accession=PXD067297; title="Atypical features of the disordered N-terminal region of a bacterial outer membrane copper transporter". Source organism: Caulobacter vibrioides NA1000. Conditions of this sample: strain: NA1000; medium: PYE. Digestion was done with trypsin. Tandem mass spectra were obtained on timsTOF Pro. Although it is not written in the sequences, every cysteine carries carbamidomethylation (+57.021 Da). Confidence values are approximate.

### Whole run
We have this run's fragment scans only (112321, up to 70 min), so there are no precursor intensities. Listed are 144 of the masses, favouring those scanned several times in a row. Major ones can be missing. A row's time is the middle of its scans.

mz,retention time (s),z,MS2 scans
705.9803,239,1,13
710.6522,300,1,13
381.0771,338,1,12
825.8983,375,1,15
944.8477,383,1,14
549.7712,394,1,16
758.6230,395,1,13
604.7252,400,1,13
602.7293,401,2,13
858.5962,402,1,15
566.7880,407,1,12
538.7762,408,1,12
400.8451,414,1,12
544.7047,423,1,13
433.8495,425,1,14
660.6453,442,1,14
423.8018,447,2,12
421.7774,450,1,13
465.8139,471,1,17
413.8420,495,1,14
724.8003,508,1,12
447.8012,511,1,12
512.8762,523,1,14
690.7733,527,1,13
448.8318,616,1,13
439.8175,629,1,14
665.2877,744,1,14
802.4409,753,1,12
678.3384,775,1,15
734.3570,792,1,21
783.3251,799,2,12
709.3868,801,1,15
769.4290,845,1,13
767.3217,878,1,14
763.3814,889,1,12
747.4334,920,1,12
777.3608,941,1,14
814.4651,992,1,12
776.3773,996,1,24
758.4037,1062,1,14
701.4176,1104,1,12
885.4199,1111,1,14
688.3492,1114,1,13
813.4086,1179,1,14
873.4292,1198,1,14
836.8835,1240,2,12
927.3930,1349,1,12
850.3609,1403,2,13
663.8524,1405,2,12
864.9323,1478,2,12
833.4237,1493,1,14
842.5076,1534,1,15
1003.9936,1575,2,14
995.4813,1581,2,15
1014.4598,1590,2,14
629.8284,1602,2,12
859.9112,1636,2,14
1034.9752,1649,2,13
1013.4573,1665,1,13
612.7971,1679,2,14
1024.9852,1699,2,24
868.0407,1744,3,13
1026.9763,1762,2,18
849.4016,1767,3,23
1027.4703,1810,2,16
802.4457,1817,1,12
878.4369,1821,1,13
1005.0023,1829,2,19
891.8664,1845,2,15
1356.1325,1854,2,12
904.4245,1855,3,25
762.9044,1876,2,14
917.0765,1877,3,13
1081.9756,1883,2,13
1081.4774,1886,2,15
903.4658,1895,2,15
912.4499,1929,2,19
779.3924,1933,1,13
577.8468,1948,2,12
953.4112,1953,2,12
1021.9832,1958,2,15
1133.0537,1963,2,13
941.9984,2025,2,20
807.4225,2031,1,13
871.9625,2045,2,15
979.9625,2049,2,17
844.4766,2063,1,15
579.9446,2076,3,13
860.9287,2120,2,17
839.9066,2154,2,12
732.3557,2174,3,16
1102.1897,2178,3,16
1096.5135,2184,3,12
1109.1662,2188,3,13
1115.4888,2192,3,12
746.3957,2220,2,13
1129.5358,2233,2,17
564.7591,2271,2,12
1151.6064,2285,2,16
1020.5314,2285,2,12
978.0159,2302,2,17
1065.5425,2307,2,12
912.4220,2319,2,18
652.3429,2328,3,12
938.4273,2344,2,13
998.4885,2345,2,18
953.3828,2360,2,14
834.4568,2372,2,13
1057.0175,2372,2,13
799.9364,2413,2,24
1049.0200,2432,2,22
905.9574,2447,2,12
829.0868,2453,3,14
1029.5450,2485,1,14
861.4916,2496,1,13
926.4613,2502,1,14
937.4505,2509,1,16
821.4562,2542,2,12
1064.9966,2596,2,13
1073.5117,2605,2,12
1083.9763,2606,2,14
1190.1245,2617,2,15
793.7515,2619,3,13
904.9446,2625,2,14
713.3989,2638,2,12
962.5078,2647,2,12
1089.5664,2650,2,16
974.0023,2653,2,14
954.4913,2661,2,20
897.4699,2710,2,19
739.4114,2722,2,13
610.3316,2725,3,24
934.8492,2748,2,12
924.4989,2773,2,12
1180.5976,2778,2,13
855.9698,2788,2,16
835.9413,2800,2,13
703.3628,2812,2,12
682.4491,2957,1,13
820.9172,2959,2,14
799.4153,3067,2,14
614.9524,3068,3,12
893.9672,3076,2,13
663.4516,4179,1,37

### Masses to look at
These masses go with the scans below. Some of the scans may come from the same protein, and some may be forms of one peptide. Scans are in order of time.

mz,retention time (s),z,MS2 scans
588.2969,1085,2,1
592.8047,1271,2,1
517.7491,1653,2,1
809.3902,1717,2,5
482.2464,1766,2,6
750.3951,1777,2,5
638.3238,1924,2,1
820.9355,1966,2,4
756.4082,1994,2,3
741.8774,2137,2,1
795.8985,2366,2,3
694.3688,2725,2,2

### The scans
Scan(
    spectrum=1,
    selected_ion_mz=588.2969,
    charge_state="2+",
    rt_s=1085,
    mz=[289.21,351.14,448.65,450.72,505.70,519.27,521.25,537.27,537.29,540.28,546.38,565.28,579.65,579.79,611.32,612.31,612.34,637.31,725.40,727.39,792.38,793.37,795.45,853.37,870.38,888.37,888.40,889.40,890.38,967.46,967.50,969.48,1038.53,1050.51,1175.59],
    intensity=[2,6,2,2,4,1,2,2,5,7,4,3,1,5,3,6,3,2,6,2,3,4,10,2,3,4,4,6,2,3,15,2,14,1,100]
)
Labelled peaks: precursor 1175.59 | y9 967.50 | y10 1038.53 | y7 795.45 | y4 540.28 | precursor-NH3 2+ 579.79 | b9 888.40 | y5 611.32 | b6 565.28 | b9-H2O 870.38 | a6 537.27
First choice: HAGDAIAHDLR
Estimated confidence: 99%
From: histidine kinase (CCNA_02842, A0A0H3CAU7)

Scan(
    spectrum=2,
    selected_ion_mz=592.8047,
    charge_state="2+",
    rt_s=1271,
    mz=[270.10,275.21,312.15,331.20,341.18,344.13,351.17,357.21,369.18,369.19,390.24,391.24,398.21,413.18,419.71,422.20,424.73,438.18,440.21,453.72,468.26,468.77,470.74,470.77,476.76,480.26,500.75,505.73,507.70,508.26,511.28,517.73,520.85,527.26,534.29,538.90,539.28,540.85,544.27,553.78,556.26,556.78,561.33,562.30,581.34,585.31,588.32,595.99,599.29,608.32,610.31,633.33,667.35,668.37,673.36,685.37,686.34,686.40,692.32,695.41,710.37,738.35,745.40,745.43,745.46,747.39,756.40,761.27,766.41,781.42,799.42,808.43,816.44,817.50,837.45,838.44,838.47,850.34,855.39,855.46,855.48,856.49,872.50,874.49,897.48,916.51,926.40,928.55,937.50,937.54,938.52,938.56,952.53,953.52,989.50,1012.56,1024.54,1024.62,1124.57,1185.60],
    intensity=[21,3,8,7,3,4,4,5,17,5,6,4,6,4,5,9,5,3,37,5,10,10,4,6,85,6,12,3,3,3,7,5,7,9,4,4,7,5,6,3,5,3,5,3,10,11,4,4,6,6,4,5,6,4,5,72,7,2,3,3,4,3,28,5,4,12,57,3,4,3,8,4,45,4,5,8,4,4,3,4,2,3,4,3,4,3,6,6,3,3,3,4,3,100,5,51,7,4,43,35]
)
Labelled peaks: no assignments
First choice: no peptide assigned

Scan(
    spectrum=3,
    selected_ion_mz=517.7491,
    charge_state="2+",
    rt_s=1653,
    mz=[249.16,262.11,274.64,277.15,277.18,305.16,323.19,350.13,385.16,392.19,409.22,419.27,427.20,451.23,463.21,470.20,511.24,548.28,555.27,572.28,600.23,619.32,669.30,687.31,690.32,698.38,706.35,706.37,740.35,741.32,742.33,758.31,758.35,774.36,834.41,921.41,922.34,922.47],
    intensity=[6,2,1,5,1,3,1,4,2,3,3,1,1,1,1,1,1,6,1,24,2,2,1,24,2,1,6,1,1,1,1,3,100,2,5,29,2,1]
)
Labelled peaks: y6 758.35 | y7 921.41 | y5 687.31 | y4 572.28 | a2 249.16 | b2 277.15 | YAD internal 350.13 | y3-NH3 392.19 | y3 409.22 | y2-NH3 305.16 | y6-NH3 741.32 | y6-H2O 740.35 | b4 463.21 | y5-H2O 669.30
First choice: IYADYSFR
Estimated confidence: 99%
From: Creatinine amidohydrolase family protein (CCNA_03693, A0A0H3CFN8)

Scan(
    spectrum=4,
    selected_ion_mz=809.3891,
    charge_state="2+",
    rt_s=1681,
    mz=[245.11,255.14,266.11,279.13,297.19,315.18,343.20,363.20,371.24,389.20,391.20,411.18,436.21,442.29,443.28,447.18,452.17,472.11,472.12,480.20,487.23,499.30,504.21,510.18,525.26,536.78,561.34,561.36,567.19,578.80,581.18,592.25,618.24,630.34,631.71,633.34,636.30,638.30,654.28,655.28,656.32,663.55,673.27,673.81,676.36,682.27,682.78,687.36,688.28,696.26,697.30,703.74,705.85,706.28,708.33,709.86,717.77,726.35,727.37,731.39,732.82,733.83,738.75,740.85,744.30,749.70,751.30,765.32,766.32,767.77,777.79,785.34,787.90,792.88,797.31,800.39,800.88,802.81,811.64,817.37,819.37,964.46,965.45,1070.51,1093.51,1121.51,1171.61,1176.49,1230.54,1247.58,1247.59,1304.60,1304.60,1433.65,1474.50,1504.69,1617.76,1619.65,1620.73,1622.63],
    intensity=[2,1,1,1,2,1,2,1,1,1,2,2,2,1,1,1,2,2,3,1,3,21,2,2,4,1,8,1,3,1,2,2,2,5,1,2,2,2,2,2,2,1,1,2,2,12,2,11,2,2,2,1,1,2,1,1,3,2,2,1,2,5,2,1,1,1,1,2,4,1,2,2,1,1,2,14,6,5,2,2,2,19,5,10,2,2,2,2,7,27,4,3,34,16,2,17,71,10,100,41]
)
Labelled peaks: precursor 1617.76 | y13 1304.60 | y12 1247.58 | y5 499.30 | y9 964.46 | y15 1504.69 | y14 1433.65 | precursor-H2O 2+ 800.39 | y7 687.36 | y12-NH3 1230.54 | precursor-NH3 2+ 800.88 | y6 630.34 | b6 525.26 | y10 1093.51 | b7-H2O 636.30 | b8 817.37 | b12 1176.49 | y14-H2O 2+ 708.33 | y4 442.29
First choice: LAEGPGEYNGMGPGLR
Estimated confidence: 99%
From: histidine kinase (CCNA_02842, A0A0H3CAU7)

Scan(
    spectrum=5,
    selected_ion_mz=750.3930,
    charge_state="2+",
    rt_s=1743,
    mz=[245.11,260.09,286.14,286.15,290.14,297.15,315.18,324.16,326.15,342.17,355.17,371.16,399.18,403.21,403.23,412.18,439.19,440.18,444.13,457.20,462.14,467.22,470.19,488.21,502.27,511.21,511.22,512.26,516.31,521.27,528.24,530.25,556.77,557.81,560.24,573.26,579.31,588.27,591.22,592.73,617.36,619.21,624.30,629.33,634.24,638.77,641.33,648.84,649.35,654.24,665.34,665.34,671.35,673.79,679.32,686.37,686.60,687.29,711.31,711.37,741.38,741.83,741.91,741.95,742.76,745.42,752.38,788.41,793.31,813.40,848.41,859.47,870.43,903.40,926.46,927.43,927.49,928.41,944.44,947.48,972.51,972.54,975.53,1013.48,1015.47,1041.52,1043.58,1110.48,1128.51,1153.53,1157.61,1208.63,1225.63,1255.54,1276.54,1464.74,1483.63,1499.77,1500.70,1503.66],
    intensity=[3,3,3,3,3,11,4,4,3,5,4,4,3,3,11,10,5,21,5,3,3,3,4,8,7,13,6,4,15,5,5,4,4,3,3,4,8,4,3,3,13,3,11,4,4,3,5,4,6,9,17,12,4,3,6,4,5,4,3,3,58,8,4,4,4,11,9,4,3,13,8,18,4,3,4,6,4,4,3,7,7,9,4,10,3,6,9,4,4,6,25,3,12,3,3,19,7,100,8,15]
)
Labelled peaks: precursor 1499.77 | precursor-H2O 2+ 741.38 | b5-NH3 440.18 | y7 859.47 | y4 516.31 | b6-NH3 511.21 | y5 617.36 | y6 745.42 | y3 403.23 | b7-NH3 624.30 | y8 972.54 | y9 1043.58 | y12-NH3 2+ 649.35 | b7 641.33 | b4 342.17 | b5-H2O 439.19 | b6 528.24 | b4-H2O 324.16 | y11 2+ 629.33 | y12-H2O 2+ 648.84 | y13 2+ 686.37 | b5 457.20 | VDA internal 286.14 | y2-H2O 286.15
First choice: QGGVDALNQTIVER
Estimated confidence: 99%
From: histidine kinase (CCNA_02842, A0A0H3CAU7)
Looks chimeric with: SGDLDSNFYVNNR, 2+, precursor 750.84. Ions: b3 260.09 | y4 502.27 | y5 665.34 | y8 1013.48

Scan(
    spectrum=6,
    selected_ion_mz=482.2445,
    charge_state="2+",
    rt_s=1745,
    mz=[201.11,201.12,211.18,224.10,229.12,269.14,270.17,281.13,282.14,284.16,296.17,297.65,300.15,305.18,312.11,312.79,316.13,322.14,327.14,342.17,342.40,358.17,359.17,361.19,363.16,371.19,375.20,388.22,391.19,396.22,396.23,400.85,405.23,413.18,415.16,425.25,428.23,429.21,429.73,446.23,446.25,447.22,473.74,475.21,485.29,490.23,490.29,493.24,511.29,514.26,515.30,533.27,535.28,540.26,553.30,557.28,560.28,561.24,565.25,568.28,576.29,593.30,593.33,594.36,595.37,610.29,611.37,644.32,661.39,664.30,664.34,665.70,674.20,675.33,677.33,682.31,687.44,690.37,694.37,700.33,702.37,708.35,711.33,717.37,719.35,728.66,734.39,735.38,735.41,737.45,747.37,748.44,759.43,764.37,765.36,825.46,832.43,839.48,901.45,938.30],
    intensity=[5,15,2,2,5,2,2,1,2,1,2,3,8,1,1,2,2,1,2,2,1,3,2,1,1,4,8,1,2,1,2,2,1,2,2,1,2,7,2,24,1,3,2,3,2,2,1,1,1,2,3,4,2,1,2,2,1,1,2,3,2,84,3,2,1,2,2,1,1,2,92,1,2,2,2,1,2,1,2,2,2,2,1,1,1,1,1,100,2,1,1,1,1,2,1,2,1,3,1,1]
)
Labelled peaks: y7 735.38 | y6 664.34 | y5 593.30 | y4 446.23 | a2 201.12 | y3 375.20 | b3 300.15 | y4-NH3 429.21 | b2 229.12 | b4 371.19 | y3-NH3 358.17 | y4-H2O 428.23 | b3-H2O 282.14 | y7-H2O 717.37 | AAFA internal 361.19
First choice: DLAAFAAER
Estimated confidence: 99%
From: Creatinine amidohydrolase family protein (CCNA_03693, A0A0H3CFN8)

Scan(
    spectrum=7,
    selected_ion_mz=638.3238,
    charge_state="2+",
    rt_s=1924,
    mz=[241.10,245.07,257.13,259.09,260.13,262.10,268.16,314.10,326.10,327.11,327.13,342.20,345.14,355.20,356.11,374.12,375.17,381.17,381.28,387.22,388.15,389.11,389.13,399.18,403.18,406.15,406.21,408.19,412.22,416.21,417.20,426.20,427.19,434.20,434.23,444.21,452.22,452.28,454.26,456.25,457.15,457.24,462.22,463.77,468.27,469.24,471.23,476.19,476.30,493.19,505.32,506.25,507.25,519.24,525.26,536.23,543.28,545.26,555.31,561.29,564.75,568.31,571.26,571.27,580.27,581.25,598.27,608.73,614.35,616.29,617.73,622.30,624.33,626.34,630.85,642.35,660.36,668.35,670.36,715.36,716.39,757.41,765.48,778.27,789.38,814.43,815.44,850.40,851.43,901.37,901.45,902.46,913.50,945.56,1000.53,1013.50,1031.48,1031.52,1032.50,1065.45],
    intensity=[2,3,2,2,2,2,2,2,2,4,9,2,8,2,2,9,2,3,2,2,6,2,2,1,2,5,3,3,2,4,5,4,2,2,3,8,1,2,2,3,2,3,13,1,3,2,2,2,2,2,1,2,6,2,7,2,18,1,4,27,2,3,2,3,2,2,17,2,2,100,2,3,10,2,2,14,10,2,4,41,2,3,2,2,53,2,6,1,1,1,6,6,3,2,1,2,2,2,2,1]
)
Labelled peaks: y6 616.29 | y7 715.36 | b6 561.29 | b6-H2O 543.28 | b7-H2O 642.35 | b5 462.22 | b7 660.36 | b4-H2O 345.14 | b5-H2O 444.21 | y4-H2O 388.15 | y4 406.15 | b8 757.41 | y9 913.50 | y5 519.24 | PIGS internal 355.20 | y8 814.43 | y2 262.10 | y4-NH3 389.13 | PIGSN internal 469.24 | y10 1000.53
First choice: SSTSVVVPIGSNE
Estimated confidence: 99%
From: Creatinine amidohydrolase family protein (CCNA_03693, A0A0H3CFN8)

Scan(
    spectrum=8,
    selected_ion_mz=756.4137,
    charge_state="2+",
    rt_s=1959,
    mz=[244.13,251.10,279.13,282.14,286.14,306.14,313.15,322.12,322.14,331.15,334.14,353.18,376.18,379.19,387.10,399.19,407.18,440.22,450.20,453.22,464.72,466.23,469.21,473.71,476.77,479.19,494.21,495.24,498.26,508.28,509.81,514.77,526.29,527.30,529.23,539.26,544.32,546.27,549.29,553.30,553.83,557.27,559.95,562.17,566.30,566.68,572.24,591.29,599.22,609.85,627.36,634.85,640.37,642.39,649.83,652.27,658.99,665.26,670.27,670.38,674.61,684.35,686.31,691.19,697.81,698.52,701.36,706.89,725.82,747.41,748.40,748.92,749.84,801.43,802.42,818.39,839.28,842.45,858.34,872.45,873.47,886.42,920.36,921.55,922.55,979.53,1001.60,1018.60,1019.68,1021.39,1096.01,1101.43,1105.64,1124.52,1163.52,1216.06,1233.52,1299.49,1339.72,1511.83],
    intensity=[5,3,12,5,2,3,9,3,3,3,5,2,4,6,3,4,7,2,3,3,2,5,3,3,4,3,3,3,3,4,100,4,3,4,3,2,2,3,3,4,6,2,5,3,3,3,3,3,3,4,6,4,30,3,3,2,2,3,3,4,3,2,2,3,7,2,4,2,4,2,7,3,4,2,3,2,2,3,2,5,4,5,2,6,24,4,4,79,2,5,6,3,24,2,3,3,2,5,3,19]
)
Labelled peaks: y10 2+ 509.81 | y10 1018.60 | y6 640.37 | y11 1105.64 | y9 921.55 | b3 244.13 | b9 872.45 | y12 2+ 634.85 | y13 2+ 670.38 | y10-NH3 1001.60 | AAY internal 306.14 | y5-NH3 526.29 | y13 1339.72 | YS internal 251.10 | b6 591.29 | PTGP internal 353.18 | y11-H2O 2+ 544.32 | precursor-H2O 2+ 747.41
First choice: TAAYSPPIAPTGPIR
Estimated confidence: 90%
From: Creatinine amidohydrolase family protein (CCNA_03693, A0A0H3CFN8)

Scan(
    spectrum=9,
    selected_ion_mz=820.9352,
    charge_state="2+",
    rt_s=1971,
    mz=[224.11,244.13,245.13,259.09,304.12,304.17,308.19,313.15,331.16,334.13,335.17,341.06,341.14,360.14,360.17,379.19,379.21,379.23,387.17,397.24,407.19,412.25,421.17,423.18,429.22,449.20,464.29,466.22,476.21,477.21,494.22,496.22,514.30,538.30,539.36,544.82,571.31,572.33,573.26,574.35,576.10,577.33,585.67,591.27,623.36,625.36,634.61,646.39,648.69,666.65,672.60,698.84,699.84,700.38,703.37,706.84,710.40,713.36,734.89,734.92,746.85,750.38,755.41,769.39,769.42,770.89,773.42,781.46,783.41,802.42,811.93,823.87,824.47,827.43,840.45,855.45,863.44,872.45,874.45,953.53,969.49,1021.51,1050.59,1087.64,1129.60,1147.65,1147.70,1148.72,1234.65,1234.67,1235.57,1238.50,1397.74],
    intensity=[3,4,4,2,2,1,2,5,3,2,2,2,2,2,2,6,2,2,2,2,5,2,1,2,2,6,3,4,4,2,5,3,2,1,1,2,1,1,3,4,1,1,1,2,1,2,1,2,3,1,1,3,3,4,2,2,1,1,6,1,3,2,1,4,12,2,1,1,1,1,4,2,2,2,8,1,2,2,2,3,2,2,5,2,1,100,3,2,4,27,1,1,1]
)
Against scan 8, this peptide measures about 129.04 Da heavier. The peaks in common include that scan's b3 and b9. Shifted by that mass, divided by the ion's charge: scan 8's y6 to 769.42 (y7 here), y9 to 1050.59 (y10 here), y10 to 1147.65 (y11 here), y11 to 1234.67 (y12 here), y13 2+ to 734.89 (y14 2+ here).
Labelled peaks: y11 1147.65 | y12 1234.67 | y7 769.42 | y8 840.45 | y14 2+ 734.89 | b4 407.19 | y10 1050.59 | b5 494.22 | b3 244.13 | b5-H2O 476.21 | precursor-H2O 2+ 811.93 | y9 953.53 | b6-H2O 573.26 | b6 591.27 | y4 514.30 | b9 872.45 | b10 969.49 | PPIA internal 379.23 | y5 571.31 | PPIAPT internal 577.33 | y13 1397.74 | b8-H2O 783.41
First choice: TAAYSPPIAPTGPIRE
Estimated confidence: 99%
From: Creatinine amidohydrolase family protein (CCNA_03693, A0A0H3CFN8)

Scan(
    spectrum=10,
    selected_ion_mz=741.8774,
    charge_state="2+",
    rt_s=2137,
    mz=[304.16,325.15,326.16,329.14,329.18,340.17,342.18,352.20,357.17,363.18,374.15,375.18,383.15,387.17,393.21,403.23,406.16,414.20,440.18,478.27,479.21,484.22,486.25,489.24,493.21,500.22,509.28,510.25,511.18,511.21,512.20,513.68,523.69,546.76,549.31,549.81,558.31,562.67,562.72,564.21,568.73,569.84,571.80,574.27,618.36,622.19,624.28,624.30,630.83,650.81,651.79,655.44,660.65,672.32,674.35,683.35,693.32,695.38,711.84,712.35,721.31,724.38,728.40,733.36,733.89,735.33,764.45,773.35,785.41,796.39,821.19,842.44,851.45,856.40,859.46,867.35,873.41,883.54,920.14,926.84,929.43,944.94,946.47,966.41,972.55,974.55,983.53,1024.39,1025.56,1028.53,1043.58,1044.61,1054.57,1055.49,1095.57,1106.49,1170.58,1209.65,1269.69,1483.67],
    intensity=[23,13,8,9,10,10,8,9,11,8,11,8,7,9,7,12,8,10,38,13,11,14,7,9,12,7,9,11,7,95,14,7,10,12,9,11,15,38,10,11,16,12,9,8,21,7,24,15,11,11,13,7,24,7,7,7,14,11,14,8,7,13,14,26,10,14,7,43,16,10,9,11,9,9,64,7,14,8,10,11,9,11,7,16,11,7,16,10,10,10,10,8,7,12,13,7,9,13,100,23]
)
Relative to scan 5, this peptide measures about 17.03 Da lighter. Shared peaks include scan 5's y3, y7, y8 and y9. Shifted by that mass: scan 5's b4 to 325.15, b5 to 440.18, b6 to 511.21, b7 to 624.30.
Labelled peaks: b6 511.21 | y7 859.46 | b5 440.18 | precursor-NH3 2+ 733.36 | y2 304.16 | b7 624.30 | y6-NH3 728.40 | y8-NH3 2+ 478.27 | b4 325.15 | y3 403.23 | b6-H2O 493.21 | y7-NH3 842.44 | y8 972.55 | y9-H2O 1025.56 | y9 1043.58 | GGVD internal 329.14 | b8-NH3 721.31
First choice: [Gln->pyro-Glu]-QGGVDALNQTIVER
Estimated confidence: 90%
From: histidine kinase (CCNA_02842, A0A0H3CAU7)

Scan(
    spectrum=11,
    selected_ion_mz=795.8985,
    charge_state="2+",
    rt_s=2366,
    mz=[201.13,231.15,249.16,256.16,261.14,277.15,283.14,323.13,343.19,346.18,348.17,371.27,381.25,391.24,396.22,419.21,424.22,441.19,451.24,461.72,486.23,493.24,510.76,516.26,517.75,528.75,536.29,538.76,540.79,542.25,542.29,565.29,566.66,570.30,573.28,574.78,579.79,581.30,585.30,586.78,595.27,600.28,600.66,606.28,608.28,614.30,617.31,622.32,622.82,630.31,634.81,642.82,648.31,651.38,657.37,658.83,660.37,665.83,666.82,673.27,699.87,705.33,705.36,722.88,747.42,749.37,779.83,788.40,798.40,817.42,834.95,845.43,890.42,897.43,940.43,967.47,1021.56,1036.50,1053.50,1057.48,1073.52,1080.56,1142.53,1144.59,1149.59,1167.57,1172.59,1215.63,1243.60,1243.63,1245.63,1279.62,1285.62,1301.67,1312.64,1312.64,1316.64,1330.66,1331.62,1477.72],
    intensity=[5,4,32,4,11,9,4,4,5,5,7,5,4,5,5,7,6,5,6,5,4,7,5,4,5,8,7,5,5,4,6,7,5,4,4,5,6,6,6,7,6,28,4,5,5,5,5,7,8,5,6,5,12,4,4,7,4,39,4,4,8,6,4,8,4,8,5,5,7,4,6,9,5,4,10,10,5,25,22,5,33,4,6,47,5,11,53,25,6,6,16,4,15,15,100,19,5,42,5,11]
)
Labelled peaks: b11 1172.59 | a11 1144.59 | b13 1330.66 | b13 2+ 665.83 | b10 1073.52 | a2 249.16 | y11-H2O 1036.50 | a12 1215.63 | b13-H2O 1312.64 | y14 1477.72 | y2 261.14 | y12 1167.57 | y10 940.43 | b2 277.15 | b7 845.43 | b10-NH3 2+ 528.75 | b12 2+ M+1 622.82 | y4 419.21 | y3 348.17 | b12 2+ 622.32 | b3 424.22 | b12 1243.63 | y12-H2O 1149.59 | y10-H2O 2+ 461.72 | a3 396.22
First choice: IYFLNGHGGNVASIE
Estimated confidence: 99%
From: Creatinine amidohydrolase family protein (CCNA_03693, A0A0H3CFN8)

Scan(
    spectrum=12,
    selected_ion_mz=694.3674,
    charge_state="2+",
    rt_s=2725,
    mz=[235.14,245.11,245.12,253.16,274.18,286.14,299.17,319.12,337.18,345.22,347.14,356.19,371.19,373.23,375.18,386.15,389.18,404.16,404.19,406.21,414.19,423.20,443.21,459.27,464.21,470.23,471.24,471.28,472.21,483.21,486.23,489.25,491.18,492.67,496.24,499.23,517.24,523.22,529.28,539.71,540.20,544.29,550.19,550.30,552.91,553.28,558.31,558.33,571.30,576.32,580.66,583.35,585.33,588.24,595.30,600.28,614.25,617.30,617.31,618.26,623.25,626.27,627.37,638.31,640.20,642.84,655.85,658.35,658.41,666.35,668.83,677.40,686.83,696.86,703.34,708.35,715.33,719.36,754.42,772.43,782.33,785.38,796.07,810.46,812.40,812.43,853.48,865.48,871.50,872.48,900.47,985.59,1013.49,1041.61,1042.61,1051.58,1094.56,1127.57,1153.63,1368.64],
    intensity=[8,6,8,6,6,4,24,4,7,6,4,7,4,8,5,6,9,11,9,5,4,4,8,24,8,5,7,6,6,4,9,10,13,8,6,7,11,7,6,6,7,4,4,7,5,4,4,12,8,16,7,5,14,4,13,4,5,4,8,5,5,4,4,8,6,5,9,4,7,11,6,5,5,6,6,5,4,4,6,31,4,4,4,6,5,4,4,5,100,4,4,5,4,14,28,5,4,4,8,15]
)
Labelled peaks: y8 871.50 | y7 772.43 | QGL internal 299.17 | y4 459.27 | y11-H2O 2+ 576.32 | y11 2+ 585.33 | y10 1041.61 | y5 558.33 | b4 404.16 | b5 517.24 | a5 489.25 | b5-H2O 499.23 | b4-H2O 386.15 | y2 274.18 | y7-H2O 754.42 | y3 345.22 | b8-H2O 812.40 | b3 347.14 | y8-H2O 853.48
First choice: SMQGLVDVVNAVR
Estimated confidence: 99%
From: histidine kinase (CCNA_02842, A0A0H3CAU7)

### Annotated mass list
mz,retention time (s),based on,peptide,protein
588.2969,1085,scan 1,HAGDAIAHDLR,histidine kinase (A0A0H3CAU7)
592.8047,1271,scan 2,unassigned,-
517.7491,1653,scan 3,IYADYSFR,Creatinine amidohydrolase family protein (A0A0H3CFN8)
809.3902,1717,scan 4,LAEGPGEYNGMGPGLR,histidine kinase (A0A0H3CAU7)
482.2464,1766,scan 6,DLAAFAAER,Creatinine amidohydrolase family protein (A0A0H3CFN8)
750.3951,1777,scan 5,QGGVDALNQTIVER,histidine kinase (A0A0H3CAU7)
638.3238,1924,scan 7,SSTSVVVPIGSNE,Creatinine amidohydrolase family protein (A0A0H3CFN8)
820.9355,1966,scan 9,TAAYSPPIAPTGPIRE,Creatinine amidohydrolase family protein (A0A0H3CFN8)
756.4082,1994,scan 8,TAAYSPPIAPTGPIR,Creatinine amidohydrolase family protein (A0A0H3CFN8)
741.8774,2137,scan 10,[Gln->pyro-Glu]-QGGVDALNQTIVER,histidine kinase (A0A0H3CAU7)
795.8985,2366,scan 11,IYFLNGHGGNVASIE,Creatinine amidohydrolase family protein (A0A0H3CFN8)
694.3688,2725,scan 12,SMQGLVDVVNAVR,histidine kinase (A0A0H3CAU7)

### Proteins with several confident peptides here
- Scans 1, 4, 5, 10 and 12: 4 peptides of histidine kinase (CCNA_02842, A0A0H3CAU7). These scans cover residues 62-75, 190-202, 242-252 and 444-459 of its 468 residues.
- Scans 3, 6, 7, 8, 9 and 11: 6 peptides of Creatinine amidohydrolase family protein (CCNA_03693, A0A0H3CFN8). These scans cover residues 17-29, 106-120, 126-133, 186-201 and 240-248 of its 251 residues.